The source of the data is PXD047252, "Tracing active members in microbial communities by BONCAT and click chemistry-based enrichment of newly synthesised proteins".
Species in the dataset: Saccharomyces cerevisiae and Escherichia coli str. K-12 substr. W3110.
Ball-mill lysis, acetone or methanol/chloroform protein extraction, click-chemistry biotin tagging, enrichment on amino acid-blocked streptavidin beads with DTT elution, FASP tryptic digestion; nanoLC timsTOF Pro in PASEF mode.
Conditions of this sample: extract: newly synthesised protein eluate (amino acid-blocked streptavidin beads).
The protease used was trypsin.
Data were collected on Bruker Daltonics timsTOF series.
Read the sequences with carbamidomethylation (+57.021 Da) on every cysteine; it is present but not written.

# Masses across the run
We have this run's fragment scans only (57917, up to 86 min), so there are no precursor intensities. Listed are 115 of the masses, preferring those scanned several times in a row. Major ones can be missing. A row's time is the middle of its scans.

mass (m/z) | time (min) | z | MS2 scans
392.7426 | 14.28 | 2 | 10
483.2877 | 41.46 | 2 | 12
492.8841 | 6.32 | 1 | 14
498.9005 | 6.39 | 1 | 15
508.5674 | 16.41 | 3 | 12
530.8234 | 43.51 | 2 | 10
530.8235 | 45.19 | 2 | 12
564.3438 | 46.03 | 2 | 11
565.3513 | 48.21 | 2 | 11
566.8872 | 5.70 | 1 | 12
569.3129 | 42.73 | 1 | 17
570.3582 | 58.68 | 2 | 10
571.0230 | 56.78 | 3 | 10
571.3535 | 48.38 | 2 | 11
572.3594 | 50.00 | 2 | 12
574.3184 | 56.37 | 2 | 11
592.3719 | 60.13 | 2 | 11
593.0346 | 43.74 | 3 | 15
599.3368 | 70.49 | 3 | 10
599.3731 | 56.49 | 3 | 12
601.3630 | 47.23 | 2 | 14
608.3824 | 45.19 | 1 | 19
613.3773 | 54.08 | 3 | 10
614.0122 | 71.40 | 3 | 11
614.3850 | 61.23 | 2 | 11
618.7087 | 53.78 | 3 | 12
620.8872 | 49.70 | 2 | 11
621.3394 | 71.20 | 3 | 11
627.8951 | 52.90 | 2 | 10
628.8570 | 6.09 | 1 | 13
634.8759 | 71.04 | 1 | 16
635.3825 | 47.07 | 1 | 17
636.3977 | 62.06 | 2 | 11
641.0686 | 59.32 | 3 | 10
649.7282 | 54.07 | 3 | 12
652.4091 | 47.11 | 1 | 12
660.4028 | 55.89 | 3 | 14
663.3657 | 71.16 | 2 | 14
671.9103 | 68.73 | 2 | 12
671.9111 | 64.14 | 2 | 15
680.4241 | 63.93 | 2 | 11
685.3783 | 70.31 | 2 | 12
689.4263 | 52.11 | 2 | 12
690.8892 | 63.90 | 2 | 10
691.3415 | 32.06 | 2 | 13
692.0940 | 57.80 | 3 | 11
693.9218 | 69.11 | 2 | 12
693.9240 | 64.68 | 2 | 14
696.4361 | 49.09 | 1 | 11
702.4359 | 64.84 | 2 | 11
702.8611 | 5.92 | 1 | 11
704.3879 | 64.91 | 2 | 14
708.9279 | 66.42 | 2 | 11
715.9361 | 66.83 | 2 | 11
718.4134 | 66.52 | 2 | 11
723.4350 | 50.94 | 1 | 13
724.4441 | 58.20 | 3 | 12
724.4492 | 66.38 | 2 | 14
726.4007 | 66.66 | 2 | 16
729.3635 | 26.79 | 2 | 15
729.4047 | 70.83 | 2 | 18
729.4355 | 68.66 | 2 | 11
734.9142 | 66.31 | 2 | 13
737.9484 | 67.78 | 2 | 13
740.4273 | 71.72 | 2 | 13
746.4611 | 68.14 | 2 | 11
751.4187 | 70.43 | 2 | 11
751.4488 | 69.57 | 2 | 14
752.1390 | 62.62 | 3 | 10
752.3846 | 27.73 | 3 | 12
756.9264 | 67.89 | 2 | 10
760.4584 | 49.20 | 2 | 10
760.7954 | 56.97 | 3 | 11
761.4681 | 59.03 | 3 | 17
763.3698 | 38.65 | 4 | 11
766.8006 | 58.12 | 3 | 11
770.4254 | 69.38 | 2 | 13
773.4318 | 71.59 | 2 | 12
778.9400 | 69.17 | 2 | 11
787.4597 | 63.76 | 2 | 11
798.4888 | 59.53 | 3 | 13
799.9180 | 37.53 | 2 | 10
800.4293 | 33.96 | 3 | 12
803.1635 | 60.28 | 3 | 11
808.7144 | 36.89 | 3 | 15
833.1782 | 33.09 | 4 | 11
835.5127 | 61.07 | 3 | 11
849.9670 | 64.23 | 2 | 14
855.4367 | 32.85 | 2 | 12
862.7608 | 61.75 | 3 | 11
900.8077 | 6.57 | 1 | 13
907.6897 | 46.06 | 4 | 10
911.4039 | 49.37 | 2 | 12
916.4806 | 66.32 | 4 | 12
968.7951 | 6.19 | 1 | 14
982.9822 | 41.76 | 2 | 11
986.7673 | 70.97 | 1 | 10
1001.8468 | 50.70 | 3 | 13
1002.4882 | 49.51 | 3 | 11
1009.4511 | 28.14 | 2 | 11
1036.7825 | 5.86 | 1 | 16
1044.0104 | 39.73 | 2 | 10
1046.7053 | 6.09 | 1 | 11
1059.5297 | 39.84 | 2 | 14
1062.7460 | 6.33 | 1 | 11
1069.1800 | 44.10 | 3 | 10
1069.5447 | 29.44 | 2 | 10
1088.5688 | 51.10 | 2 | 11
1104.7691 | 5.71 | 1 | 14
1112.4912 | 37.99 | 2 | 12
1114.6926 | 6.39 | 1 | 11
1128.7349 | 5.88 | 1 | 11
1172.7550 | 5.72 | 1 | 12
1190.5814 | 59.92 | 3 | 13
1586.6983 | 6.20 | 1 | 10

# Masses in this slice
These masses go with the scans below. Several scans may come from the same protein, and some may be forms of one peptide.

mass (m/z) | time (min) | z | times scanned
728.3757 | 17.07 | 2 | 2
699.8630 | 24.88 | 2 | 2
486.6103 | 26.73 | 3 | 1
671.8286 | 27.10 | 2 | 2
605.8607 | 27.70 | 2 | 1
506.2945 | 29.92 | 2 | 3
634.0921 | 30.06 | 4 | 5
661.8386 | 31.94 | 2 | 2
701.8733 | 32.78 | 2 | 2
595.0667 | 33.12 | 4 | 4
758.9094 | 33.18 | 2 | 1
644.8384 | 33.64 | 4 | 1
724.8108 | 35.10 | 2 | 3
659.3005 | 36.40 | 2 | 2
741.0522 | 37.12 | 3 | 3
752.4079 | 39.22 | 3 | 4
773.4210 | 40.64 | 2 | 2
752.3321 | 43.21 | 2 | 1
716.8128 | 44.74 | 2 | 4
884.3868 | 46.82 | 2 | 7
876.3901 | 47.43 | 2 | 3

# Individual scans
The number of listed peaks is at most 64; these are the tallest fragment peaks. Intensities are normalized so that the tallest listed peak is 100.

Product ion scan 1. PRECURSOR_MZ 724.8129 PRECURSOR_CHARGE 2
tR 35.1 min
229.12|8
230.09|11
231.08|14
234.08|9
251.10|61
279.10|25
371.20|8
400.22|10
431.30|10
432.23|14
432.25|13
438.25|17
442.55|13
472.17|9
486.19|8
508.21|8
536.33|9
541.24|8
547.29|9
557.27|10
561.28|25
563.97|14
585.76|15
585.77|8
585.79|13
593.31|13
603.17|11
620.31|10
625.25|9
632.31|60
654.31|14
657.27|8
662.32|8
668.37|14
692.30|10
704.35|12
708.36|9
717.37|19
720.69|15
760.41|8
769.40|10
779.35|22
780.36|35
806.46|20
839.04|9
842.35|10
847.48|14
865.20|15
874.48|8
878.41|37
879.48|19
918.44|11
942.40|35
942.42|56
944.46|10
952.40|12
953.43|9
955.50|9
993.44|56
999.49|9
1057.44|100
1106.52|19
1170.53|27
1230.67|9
Ion assignments:
mz,ion
432.23,y3
561.28,y4
632.31,y5
779.35,y6
942.42,y7
1057.44,y8
1170.53,y9
585.77,y9^2
279.10,b2
878.41,y7-64
993.44,y8-64
251.10,a2
Candidate sequences:
#1 DYIDYM(+15.99)AEWAR, almost certain
Protein: Lactaldehyde dehydrogenase (aldA, P25553)

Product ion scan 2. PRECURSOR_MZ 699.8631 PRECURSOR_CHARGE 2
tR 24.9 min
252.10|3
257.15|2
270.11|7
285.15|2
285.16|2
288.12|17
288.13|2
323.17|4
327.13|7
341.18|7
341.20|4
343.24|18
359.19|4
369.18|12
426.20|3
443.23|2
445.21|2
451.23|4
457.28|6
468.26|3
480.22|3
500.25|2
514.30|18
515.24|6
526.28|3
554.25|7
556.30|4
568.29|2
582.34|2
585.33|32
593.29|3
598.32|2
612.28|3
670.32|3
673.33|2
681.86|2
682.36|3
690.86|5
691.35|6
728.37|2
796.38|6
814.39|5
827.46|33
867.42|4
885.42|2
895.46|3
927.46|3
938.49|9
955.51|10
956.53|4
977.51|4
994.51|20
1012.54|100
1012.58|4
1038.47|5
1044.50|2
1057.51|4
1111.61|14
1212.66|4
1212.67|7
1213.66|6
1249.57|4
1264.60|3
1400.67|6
Ion assignments:
mz,ion
343.24,y3
457.28,y4
514.30,y5
585.33,y6
827.46,y8
955.51,y9
1012.54,y10
1111.61,y11
556.30,y11^2
1212.66,y12
288.12,b3
814.39,b8
885.42,b9
341.20,y7-17^2
938.49,y9-17
598.32,y12-17^2
270.11,b3-18
369.18,b4-18
426.20,b5-18
554.25,b6-18
796.38,b8-18
867.42,b9-18
1038.47,b11-18
1264.60,b13-17
690.86,parent-18^2
691.35,parent-17^2
1213.66,y12 M+1
Candidate sequences:
#1 GETVGQELAGNPKV, almost certain
Protein: Lactaldehyde dehydrogenase (aldA, P25553)

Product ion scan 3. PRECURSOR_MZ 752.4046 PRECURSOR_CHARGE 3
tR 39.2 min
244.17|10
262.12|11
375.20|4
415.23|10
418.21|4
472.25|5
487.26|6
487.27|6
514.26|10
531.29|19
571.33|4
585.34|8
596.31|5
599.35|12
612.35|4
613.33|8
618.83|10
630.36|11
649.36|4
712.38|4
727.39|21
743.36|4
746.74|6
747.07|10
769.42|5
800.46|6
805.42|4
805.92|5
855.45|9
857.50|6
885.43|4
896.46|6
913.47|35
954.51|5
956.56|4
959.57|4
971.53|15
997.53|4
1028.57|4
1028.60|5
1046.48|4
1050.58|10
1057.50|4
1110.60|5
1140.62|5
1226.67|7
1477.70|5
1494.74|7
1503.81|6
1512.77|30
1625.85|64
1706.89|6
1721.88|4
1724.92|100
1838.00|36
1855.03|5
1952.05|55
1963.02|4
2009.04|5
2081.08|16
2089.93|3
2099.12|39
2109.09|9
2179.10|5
Ion assignments:
mz,ion
244.17,y2
415.23,y4
599.35,y6
913.47,y9
1512.77,y15
1625.85,y16
1724.92,y17
1838.00,y18
1952.05,y19
2099.12,y20
418.21,b4
531.29,b5
630.36,b6
800.46,b8
956.56,b9
2109.09,b21
1494.74,y15-18
1706.89,y17-18
2081.08,y20-18
514.26,b5-17
612.35,b6-18
613.33,b6-17
997.53,b20-18^2
375.20,int FNL
Candidate sequences:
#1 GVFNLVLGRGETVGQELAGNPK, almost certain
Protein: Lactaldehyde dehydrogenase (aldA, P25553)

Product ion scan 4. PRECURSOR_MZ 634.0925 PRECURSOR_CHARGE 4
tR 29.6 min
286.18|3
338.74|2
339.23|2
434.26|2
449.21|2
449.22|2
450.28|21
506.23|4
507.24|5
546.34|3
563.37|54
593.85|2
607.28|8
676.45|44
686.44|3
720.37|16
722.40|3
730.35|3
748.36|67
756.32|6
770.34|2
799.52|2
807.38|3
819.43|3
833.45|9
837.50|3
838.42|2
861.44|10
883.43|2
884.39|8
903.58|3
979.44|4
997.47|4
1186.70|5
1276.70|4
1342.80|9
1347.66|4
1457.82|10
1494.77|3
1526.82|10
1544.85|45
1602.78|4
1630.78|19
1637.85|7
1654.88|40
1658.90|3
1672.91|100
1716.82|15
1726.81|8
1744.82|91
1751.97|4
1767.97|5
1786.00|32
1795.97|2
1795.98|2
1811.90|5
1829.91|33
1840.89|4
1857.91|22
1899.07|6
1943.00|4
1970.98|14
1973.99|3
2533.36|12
Ion assignments:
mz,ion
450.28,y3
563.37,y4
676.45,y5
903.58,y7
1186.70,y10
593.85,y10^2
1342.80,y11
1457.82,y12
1544.85,y13
1672.91,y14
1786.00,y15
1899.07,y16
449.22,b3
506.23,b4
748.36,b6
861.44,b7
1347.66,b11
1630.78,b14
1744.82,b15
1857.91,b16
1970.98,b17
286.18,y2-17
546.34,y4-17
1526.82,y13-18
1654.88,y14-18
1767.97,y15-18
730.35,b6-18
807.38,b14-17^2
1726.81,b15-18
1840.89,b16-17
720.37,a6
833.45,a7
1602.78,a14
1716.82,a15
1829.91,a16
1943.00,a17
2533.36,parent
Candidate sequences:
#1 RYEGEIIQSDRPGENILLFKR, almost certain
Protein: Lactaldehyde dehydrogenase (aldA, P25553)

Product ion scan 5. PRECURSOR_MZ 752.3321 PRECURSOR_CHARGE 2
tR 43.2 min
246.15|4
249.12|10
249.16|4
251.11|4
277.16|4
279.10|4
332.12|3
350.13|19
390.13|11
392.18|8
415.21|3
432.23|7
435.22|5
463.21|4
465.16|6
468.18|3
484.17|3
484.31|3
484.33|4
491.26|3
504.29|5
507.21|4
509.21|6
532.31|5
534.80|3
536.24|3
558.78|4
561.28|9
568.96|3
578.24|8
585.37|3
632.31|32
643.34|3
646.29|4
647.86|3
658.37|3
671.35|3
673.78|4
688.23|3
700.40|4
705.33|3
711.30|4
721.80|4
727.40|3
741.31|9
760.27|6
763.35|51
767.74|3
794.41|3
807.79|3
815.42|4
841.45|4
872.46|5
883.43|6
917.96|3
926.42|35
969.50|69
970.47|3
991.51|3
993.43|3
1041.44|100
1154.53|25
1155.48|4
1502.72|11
Ion assignments:
mz,ion
561.28,y4
632.31,y5
763.35,y6
926.42,y7
1041.44,y8
1154.53,y9
350.13,b3
463.21,b4
578.24,b5
741.31,b6
415.21,y3-17
332.12,b3-18
435.22,a4
392.18,int DYI
Candidate sequences:
#1 ADYIDYMAEWAR, almost certain
Protein: Lactaldehyde dehydrogenase (aldA, P25553)

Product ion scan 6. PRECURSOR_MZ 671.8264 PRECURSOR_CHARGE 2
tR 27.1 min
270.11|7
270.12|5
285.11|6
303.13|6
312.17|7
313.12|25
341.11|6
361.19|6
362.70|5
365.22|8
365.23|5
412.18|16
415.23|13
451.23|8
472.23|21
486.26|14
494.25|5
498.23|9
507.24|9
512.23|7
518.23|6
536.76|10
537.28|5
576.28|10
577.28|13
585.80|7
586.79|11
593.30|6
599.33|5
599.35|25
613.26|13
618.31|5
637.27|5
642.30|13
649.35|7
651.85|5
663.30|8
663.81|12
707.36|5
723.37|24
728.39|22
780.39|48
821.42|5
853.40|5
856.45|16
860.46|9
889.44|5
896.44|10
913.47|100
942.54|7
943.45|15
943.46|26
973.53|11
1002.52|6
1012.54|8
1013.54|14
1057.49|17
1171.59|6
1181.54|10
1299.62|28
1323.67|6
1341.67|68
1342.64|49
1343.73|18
Against scan 3, this peptide measures about 912.55 Da lighter. Recurring here: that scan's y4, y6 and y9.
Ion assignments:
mz,ion
415.23,y4
486.26,y5
599.35,y6
728.39,y7
856.45,y8
913.47,y9
1012.54,y10
896.44,y9-17
313.12,b3-18
412.18,b4-18
303.13,a3
Candidate sequences:
#1 (+43.01)-GETVGQELAGNPK, more likely than not
Protein: Lactaldehyde dehydrogenase (aldA, P25553), if the peptide is right

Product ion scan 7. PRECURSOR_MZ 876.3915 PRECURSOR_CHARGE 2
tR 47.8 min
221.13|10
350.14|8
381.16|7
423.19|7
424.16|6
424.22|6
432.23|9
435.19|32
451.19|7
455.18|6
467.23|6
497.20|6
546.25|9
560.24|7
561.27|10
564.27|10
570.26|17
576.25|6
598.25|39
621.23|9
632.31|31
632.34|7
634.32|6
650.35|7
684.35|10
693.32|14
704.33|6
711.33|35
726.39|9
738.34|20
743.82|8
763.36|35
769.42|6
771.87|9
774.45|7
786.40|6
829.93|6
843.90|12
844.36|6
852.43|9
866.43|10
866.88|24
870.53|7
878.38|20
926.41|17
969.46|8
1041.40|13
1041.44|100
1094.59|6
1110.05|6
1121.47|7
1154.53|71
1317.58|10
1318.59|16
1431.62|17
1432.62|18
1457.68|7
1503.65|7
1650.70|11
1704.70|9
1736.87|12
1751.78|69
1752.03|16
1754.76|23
Against scan 5, the neutral mass is about 248.12 Da heavier. The peaks in common include scan 5's y4, y5, y6, y7, y8 and y9. Shifted by that mass: that scan's b3 to 598.25 (b5 here), b4 to 711.33 (b6 here).
Ion assignments:
mz,ion
432.23,y3
561.27,y4
632.31,y5
763.36,y6
926.41,y7
1041.44,y8
1154.53,y9
1317.58,y10
1432.62,y11
1503.65,y12
435.19,b4
598.25,b5
711.33,b6
743.82,y12-17^2
693.32,b6-18
221.13,a2
570.26,a5
350.14,int ADY
Candidate sequences:
#1 FTADYIDYMAEWAR, almost certain
Protein: Lactaldehyde dehydrogenase (aldA, P25553)

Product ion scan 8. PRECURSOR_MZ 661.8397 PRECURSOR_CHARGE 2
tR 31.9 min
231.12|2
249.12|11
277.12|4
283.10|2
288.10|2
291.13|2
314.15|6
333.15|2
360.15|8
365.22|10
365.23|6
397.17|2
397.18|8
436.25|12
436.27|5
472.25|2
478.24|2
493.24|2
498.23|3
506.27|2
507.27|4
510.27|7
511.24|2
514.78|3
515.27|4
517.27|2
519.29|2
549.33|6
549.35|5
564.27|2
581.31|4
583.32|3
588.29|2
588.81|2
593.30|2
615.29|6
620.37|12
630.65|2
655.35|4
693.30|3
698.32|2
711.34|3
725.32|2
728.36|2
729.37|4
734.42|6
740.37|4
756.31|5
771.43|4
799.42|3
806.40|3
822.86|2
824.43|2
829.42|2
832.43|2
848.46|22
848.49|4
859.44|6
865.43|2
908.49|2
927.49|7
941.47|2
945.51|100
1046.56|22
Ion assignments:
mz,ion
365.22,y3
436.25,y4
549.33,y5
620.37,y6
734.42,y7
848.46,y8
945.51,y9
1046.56,y10
277.12,b2
514.78,y10-18^2
515.27,y10-17^2
588.81,y11-17^2
360.15,b3-18
249.12,a2
397.18,int PNNA
510.27,int PNNAI
Candidate sequences:
#1 EFTPNNAIAFAK, almost certain
Protein: Lactaldehyde dehydrogenase (aldA, P25553)

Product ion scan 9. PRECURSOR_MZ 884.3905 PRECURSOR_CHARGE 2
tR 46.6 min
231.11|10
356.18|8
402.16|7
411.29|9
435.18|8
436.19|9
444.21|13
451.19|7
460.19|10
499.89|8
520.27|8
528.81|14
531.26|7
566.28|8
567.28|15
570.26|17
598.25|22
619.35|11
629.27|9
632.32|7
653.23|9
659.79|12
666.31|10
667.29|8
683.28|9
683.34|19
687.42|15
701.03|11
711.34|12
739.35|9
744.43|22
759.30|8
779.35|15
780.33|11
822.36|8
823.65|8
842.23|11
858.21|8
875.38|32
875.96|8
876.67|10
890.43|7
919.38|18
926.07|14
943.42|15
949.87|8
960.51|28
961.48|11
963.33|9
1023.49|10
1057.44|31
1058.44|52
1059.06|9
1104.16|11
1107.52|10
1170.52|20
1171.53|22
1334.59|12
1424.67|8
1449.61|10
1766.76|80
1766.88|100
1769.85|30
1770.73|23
Against scan 7, this peptide measures about 16.00 Da heavier. Shared peaks include that scan's b4, b5, b6 and y5. Shifted by that mass: scan 7's y6 to 779.35, y8 to 1057.44, y9 to 1170.52.
Ion assignments:
mz,ion
632.32,y5
779.35,y6
1057.44,y8
1170.52,y9
667.29,y10^2
435.18,b4
598.25,b5
711.34,b6
231.11,b2-18
570.26,a5
683.34,a6
875.38,parent-18^2
1171.53,y9 M+1
Candidate sequences:
#1 FTADYIDYM(+15.99)AEWAR, about even
Protein: Lactaldehyde dehydrogenase (aldA, P25553), if the peptide is right

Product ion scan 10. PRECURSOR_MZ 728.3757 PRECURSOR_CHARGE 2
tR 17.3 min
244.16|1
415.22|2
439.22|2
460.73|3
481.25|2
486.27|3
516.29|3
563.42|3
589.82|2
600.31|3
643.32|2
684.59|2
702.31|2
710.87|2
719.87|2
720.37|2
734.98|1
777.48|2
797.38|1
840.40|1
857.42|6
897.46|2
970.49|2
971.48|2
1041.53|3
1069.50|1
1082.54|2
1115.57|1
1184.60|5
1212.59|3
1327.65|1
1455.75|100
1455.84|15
Ion assignments:
mz,ion
244.16,y2
415.22,y4
486.27,y5
600.31,b6
857.42,b8
970.49,b9
1041.53,b10
1212.59,b12
1184.60,a12
719.87,parent-17^2
1455.75,parent
720.37,parent-17^2 M+1
971.48,b9 M+1
Candidate sequences:
#1 RGETVGQELAGNPK, more likely than not
Protein: Lactaldehyde dehydrogenase (aldA, P25553), if the peptide is right

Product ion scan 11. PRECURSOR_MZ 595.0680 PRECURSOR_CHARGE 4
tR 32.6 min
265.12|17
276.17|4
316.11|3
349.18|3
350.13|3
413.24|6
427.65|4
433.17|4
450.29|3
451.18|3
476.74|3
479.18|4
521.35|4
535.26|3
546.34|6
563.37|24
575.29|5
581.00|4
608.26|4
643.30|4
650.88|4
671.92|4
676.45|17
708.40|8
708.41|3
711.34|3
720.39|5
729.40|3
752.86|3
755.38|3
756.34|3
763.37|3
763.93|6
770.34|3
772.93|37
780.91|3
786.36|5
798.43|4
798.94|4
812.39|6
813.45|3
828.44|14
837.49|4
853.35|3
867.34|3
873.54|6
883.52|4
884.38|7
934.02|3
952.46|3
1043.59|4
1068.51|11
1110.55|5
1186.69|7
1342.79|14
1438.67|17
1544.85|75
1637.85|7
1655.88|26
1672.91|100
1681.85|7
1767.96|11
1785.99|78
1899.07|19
Relative to scan 4, the neutral mass is about 156.10 Da lighter. The peaks in common include scan 4's y4, y5, y10, y11, y13, y14, y15 and y16. Moved by the same mass: scan 4's b4 to 350.13 (b3 here).
Ion assignments:
mz,ion
450.29,y3
563.37,y4
676.45,y5
1186.69,y10
1342.79,y11
1544.85,y13
772.93,y13^2
1672.91,y14
1785.99,y15
1899.07,y16
350.13,b3
479.18,b4
546.34,y4-17
763.93,y13-18^2
1655.88,y14-17
828.44,y14-17^2
265.12,a2
451.18,a4
276.17,int FK
413.24,int GEII
Candidate sequences:
#1 YEGEIIQSDRPGENILLFKR, almost certain
Protein: Lactaldehyde dehydrogenase (aldA, P25553)

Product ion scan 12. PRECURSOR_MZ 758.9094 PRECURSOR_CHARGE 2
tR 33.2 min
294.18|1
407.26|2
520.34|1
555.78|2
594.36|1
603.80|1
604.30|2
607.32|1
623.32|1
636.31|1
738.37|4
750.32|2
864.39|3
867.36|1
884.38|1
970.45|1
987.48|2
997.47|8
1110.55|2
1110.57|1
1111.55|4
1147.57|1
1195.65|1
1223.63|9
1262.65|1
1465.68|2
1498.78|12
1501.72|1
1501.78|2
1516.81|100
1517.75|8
Ion assignments:
mz,ion
294.18,y2
407.26,y3
520.34,y4
884.38,b8
997.47,b9
1110.55,b10
555.78,b10^2
1223.63,b11
867.36,b8-17
603.80,b11-17^2
1516.81,parent
Candidate sequences:
#1 QSDRPGENILLFK, highly likely
Protein: Lactaldehyde dehydrogenase (aldA, P25553)

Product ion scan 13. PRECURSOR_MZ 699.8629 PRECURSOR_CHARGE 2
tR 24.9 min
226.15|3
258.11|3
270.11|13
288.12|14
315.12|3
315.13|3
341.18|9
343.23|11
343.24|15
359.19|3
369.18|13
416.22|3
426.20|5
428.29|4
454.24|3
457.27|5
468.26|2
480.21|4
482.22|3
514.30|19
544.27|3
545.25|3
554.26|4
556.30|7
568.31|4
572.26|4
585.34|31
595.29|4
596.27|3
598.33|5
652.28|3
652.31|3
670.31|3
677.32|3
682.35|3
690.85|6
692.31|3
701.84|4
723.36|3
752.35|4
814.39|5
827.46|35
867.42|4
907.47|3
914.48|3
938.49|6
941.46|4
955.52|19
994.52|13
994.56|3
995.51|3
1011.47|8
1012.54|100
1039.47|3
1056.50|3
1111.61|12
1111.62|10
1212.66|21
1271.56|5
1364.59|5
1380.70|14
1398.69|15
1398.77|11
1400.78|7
Same precursor as scan 2 and at about the same time. Recurring here: that scan's y5, y6, y8, y9, y10, y11, y11^2 and y12.
Ion assignments:
mz,ion
343.23,y3
457.27,y4
514.30,y5
585.34,y6
827.46,y8
955.52,y9
1012.54,y10
1111.61,y11
556.30,y11^2
1212.66,y12
288.12,b3
572.26,b6
814.39,b8
1056.50,b11
568.31,y6-17
938.49,y9-17
994.52,y10-18
995.51,y10-17
598.33,y12-17^2
270.11,b3-18
369.18,b4-18
426.20,b5-18
554.26,b6-18
867.42,b9-18
1039.47,b11-17
544.27,a6
690.85,parent-18^2
315.13,int GQE
Candidate sequences:
#1 GETVGQELAGNPKV, almost certain
Protein: Lactaldehyde dehydrogenase (aldA, P25553)

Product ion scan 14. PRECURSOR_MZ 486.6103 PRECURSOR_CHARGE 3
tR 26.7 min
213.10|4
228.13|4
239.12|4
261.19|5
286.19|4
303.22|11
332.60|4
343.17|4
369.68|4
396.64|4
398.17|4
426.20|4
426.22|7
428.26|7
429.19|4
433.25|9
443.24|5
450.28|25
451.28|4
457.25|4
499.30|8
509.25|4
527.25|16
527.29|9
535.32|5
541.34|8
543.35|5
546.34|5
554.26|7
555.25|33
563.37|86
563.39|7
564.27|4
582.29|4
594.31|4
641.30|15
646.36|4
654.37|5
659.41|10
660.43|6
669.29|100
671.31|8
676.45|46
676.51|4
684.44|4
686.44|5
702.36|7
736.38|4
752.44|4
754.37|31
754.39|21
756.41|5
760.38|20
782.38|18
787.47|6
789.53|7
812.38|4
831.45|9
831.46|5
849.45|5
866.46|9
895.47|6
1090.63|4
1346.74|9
Compared with scan 11, the neutral mass is about 919.43 Da lighter. Recurring here: that scan's y3, y4 and y5.
Ion assignments:
mz,ion
303.22,y2
450.28,y3
563.37,y4
676.45,y5
789.53,y6
426.20,b4
555.25,b5
669.29,b6
782.38,b7
895.47,b8
286.19,y2-17
433.25,y3-17
546.34,y4-17
527.25,a5
641.30,a6
228.13,int NI
398.17,int PGEN
Candidate sequences:
#1 DRPGENILLFKR, almost certain
Protein: Lactaldehyde dehydrogenase (aldA, P25553)

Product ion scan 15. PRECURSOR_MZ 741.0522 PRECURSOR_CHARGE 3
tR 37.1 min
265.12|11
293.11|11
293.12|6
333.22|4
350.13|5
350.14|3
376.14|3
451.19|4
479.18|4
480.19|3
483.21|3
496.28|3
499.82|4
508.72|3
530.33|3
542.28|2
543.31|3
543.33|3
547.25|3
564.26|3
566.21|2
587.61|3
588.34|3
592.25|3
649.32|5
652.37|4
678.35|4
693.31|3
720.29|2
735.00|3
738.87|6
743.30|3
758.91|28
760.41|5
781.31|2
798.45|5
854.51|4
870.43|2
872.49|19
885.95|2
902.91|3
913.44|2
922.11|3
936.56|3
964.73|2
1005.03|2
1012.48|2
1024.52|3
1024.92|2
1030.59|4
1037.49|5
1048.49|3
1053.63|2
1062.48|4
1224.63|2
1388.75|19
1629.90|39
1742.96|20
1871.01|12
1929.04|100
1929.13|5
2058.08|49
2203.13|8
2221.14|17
Compared with scan 11, the neutral mass is about 156.11 Da lighter. Shared peaks include scan 11's b3 and b4. Moved by the same mass: scan 11's y10 to 1030.59 (y9 here), y13 to 1388.75 (y12 here), y15 to 1629.90 (y14 here), y16 to 1742.96 (y15 here).
Ion assignments:
mz,ion
1030.59,y9
1388.75,y12
758.91,y13^2
1629.90,y14
1742.96,y15
1929.04,y17
2058.08,y18
293.11,b2
350.13,b3
479.18,b4
592.25,b5
265.12,a2
564.26,a5
2221.14,parent
Candidate sequences:
#1 YEGEIIQSDRPGENILLFK, highly likely
Protein: Lactaldehyde dehydrogenase (aldA, P25553)

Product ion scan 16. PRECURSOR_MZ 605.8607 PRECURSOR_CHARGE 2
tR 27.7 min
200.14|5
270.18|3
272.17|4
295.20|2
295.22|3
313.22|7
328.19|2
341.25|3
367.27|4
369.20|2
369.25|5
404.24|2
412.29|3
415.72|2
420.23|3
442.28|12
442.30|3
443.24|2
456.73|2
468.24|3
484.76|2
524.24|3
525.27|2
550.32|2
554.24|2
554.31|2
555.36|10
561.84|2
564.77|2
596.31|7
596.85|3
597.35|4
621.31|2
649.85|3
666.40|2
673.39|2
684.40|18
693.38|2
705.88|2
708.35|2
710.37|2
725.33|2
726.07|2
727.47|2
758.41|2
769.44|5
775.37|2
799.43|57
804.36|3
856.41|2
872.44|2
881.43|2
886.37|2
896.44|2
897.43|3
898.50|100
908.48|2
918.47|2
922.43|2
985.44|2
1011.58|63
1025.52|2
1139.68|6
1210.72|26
Ion assignments:
mz,ion
272.17,y2
442.28,y4
555.36,y5
684.40,y6
799.43,y7
898.50,y8
1011.58,y9
1139.68,y10
200.14,b2
313.22,b3
412.29,b4
769.44,b7
666.40,y6-18
295.22,b3-18
596.85,parent-18^2
597.35,parent-17^2
1210.72,parent
328.19,int IVD
341.25,int KIV
Candidate sequences:
#1 AKIVDEIGLPR, almost certain
Protein: Lactaldehyde dehydrogenase (aldA, P25553)

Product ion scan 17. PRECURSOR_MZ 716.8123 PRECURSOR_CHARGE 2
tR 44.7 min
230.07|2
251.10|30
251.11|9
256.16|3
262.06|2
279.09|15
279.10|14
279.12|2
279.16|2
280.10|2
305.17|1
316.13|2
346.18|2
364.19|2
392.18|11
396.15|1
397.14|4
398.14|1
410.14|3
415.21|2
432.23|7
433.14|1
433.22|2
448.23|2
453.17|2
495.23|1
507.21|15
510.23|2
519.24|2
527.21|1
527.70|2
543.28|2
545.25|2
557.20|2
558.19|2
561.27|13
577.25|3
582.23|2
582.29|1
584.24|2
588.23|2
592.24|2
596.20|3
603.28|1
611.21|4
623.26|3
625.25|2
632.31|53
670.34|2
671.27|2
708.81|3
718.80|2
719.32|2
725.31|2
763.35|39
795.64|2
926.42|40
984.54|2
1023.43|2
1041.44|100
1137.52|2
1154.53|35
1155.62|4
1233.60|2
Relative to scan 1, this peptide measures about 16.00 Da lighter. Recurring here: that scan's b2, y3, y4 and y5. Moved by the same mass: scan 1's y6 to 763.35, y7 to 926.42, y8 to 1041.44, y9 to 1154.53.
Ion assignments:
mz,ion
432.23,y3
561.27,y4
632.31,y5
763.35,y6
926.42,y7
1041.44,y8
1154.53,y9
279.10,b2
392.18,b3
507.21,b4
415.21,y3-17
1023.43,y8-18
251.10,a2
364.19,a3
316.13,int EW
410.14,int DYM
Candidate sequences:
#1 DYIDYMAEWAR, almost certain
Protein: Lactaldehyde dehydrogenase (aldA, P25553)

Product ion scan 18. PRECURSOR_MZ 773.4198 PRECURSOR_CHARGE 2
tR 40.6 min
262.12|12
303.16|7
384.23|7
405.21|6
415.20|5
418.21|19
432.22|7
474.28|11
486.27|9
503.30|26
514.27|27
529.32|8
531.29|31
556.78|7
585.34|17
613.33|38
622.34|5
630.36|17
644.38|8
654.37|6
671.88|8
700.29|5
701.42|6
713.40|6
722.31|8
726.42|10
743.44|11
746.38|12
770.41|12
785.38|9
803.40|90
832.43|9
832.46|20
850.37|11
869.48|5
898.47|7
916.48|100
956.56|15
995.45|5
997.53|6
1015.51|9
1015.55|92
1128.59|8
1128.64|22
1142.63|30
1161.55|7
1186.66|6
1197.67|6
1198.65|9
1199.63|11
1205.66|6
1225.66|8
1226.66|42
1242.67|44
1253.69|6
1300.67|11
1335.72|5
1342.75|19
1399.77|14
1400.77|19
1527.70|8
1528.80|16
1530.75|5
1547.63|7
Relative to scan 3, the neutral mass is about 709.37 Da lighter. Recurring here: scan 3's b4, b5, b6 and b9. Moved by the same mass: scan 3's y15 to 803.40 (y8 here), y16 to 916.48 (y9 here), y17 to 1015.55 (y10 here), y18 to 1128.64 (y11 here), y19 to 1242.67 (y12 here).
Ion assignments:
mz,ion
303.16,y3
746.38,y7
803.40,y8
916.48,y9
1015.55,y10
1128.64,y11
1242.67,y12
418.21,b4
531.29,b5
630.36,b6
743.44,b7
956.56,b9
1142.63,b11
622.34,b12^2
1342.75,b13
671.88,b13^2
1399.77,b14
785.38,y8-18
898.47,y9-18
997.53,y10-18
514.27,b5-17
613.33,b6-17
726.42,b7-17
1225.66,b12-18
1226.66,b12-17
503.30,a5
262.12,int FN
1400.77,b14 M+1
Candidate sequences:
#1 GVFNLVLGRGETVGQ, almost certain
Protein: Lactaldehyde dehydrogenase (aldA, P25553)

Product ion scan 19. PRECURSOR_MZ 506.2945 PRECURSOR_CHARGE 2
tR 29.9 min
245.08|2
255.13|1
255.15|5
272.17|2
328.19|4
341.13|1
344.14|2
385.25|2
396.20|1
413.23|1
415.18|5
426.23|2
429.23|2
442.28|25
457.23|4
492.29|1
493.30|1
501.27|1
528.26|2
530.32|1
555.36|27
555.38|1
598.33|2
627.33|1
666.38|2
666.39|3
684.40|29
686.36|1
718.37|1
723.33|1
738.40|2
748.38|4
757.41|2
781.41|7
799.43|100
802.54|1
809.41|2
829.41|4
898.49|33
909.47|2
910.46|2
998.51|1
Relative to scan 16, the neutral mass is about 199.13 Da lighter. Recurring here: scan 16's y2, y4, y5, y6, y7 and y8.
Ion assignments:
mz,ion
272.17,y2
385.25,y3
442.28,y4
555.36,y5
684.40,y6
799.43,y7
898.49,y8
328.19,b3
457.23,b4
627.33,b6
255.15,y2-17
666.39,y6-18
245.08,int DE
344.14,int VDE
415.18,int DEIG
Candidate sequences:
#1 IVDEIGLPR, almost certain
Protein: Lactaldehyde dehydrogenase (aldA, P25553)

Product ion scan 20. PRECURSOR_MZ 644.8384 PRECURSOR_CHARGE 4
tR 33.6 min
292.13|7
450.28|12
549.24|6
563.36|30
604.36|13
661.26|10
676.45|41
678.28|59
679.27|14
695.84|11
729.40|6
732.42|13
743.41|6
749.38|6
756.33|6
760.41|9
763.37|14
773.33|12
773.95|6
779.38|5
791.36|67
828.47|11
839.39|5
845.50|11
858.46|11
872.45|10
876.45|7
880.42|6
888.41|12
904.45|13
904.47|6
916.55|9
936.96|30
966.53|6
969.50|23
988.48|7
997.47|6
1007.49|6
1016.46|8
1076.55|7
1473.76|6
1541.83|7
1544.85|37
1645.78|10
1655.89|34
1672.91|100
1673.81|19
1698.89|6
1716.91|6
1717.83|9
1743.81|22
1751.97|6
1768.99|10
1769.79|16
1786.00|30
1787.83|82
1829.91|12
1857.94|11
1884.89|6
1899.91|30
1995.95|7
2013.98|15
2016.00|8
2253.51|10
Against scan 4, the neutral mass is about 42.98 Da heavier. Shared peaks include that scan's y3, y4, y5, y13, y14 and y15. Shifted by that mass: scan 4's b6 to 791.36, b15 to 1787.83, b17 to 2013.98.
Ion assignments:
mz,ion
450.28,y3
563.36,y4
676.45,y5
729.40,y12^2
1544.85,y13
1672.91,y14
1786.00,y15
549.24,b4
678.28,b5
791.36,b6
904.45,b7
695.84,b11^2
1673.81,b14
1787.83,b15
2013.98,b17
1007.49,b17^2
1655.89,y14-17
1768.99,y15-17
661.26,b5-17
1769.79,b15-18
763.37,a6
876.45,a7
1645.78,a14
Candidate sequences:
#1 (+43.01)-RYEGEIIQSDRPGENILLFKR, more likely than not
Protein: Lactaldehyde dehydrogenase (aldA, P25553), if the peptide is right

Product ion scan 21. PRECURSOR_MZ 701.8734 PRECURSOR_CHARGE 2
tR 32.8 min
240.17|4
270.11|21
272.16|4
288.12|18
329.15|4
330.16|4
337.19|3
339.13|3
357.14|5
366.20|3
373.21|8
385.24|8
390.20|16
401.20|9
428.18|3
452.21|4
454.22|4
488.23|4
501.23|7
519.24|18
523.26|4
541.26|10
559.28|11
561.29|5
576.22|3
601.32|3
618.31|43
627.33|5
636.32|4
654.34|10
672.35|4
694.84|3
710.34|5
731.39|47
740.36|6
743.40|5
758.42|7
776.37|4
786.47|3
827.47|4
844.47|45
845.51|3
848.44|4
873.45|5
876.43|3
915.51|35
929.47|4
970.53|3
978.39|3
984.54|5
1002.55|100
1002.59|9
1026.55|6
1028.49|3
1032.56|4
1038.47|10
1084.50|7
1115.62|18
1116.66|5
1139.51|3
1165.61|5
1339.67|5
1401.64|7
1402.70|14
Ion assignments:
mz,ion
390.20,y4
519.24,y5
618.31,y6
731.39,y7
366.20,y7^2
844.47,y8
915.51,y9
1002.55,y10
1115.62,y11
288.12,b3
401.20,b4
488.23,b5
559.28,b6
672.35,b7
501.23,y5-18
984.54,y10-18
270.11,b3-18
541.26,b6-18
654.34,b7-18
373.21,a4
272.16,int ISA
330.16,int SEI
385.24,int ISAL
Candidate sequences:
#1 ASEISALIVEEGGK, almost certain
Protein: Lactaldehyde dehydrogenase (aldA, P25553)

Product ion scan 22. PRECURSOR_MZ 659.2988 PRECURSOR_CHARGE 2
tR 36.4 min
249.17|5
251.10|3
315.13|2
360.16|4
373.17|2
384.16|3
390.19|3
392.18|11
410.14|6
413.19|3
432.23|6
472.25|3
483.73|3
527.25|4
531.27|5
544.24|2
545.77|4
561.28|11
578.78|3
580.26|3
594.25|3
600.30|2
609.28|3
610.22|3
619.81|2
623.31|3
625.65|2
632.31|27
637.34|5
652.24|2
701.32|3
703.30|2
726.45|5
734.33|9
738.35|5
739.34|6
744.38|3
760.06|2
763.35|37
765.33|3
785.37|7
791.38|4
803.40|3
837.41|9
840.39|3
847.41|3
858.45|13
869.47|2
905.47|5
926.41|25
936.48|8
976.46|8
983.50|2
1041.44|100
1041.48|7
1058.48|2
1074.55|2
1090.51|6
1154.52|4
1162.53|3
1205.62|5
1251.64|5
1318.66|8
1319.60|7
Compared with scan 17, the neutral mass is about 115.03 Da lighter. The peaks in common include scan 17's y3, y5, y6, y7, y8 and y9. Shifted by that mass: scan 17's b4 to 392.18 (b3 here).
Ion assignments:
mz,ion
432.23,y3
632.31,y5
763.35,y6
926.41,y7
1041.44,y8
1154.52,y9
392.18,b3
373.17,y6-18^2
Candidate sequences:
#1 YIDYMAEWAR, almost certain
Protein: Lactaldehyde dehydrogenase (aldA, P25553)

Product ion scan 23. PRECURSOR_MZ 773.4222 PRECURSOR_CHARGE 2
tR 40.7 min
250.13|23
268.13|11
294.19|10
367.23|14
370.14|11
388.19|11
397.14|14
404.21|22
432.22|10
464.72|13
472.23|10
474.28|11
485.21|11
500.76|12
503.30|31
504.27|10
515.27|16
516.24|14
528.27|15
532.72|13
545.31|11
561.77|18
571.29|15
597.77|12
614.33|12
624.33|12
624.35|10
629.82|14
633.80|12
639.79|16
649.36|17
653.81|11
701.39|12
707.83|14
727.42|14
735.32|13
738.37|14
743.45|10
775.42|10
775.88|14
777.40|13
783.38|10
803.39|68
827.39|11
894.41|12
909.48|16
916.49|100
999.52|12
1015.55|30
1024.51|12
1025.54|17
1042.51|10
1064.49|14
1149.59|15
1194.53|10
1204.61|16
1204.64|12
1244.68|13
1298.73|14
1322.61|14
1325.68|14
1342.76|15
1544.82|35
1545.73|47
Same precursor as scan 18 and at about the same time. Recurring here: that scan's b7, b13, y8, y9 and y10.
Ion assignments:
mz,ion
404.21,y4
803.39,y8
916.49,y9
1015.55,y10
743.45,b7
1342.76,b13
516.24,y5-17
Candidate sequences:
#1 GVFNLVLGRGETVGQ, more likely than not
Protein: Lactaldehyde dehydrogenase (aldA, P25553), if the peptide is right

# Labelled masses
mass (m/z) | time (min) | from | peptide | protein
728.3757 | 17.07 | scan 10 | RGETVGQELAGNPK (uncertain) | aldA, if the peptide is right
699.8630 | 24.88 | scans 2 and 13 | GETVGQELAGNPKV | aldA
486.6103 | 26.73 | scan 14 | DRPGENILLFKR | aldA
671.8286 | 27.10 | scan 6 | (+43.01)-GETVGQELAGNPK (uncertain) | aldA, if the peptide is right
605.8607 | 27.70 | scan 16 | AKIVDEIGLPR | aldA
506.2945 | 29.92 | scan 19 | IVDEIGLPR | aldA
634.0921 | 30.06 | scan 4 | RYEGEIIQSDRPGENILLFKR | aldA
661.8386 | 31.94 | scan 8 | EFTPNNAIAFAK | aldA
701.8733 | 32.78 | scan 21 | ASEISALIVEEGGK | aldA
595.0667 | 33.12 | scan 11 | YEGEIIQSDRPGENILLFKR | aldA
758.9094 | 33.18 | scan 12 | QSDRPGENILLFK | aldA
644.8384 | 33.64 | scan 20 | (+43.01)-RYEGEIIQSDRPGENILLFKR (uncertain) | aldA, if the peptide is right
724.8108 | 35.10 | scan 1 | DYIDYM(+15.99)AEWAR | aldA
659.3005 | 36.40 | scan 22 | YIDYMAEWAR | aldA
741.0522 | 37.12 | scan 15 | YEGEIIQSDRPGENILLFK | aldA
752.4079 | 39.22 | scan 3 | GVFNLVLGRGETVGQELAGNPK | aldA
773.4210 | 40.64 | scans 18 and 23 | GVFNLVLGRGETVGQ | aldA
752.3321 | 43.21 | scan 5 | ADYIDYMAEWAR | aldA
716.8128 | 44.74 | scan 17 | DYIDYMAEWAR | aldA
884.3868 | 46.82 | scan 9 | FTADYIDYM(+15.99)AEWAR (uncertain) | aldA, if the peptide is right
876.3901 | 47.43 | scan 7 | FTADYIDYMAEWAR | aldA

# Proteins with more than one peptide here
- Scans 1, 2, 3, 4, 5, 7, 8, 11, 12, 13, 14, 15, 16, 17, 18, 19, 21 and 22: 16 peptides of Lactaldehyde dehydrogenase (aldA, P25553). These scans cover residues 83-96, 107-141 and 179-222 of its 479 residues. Scans 6, 9, 10, 20 and 23 may belong here too.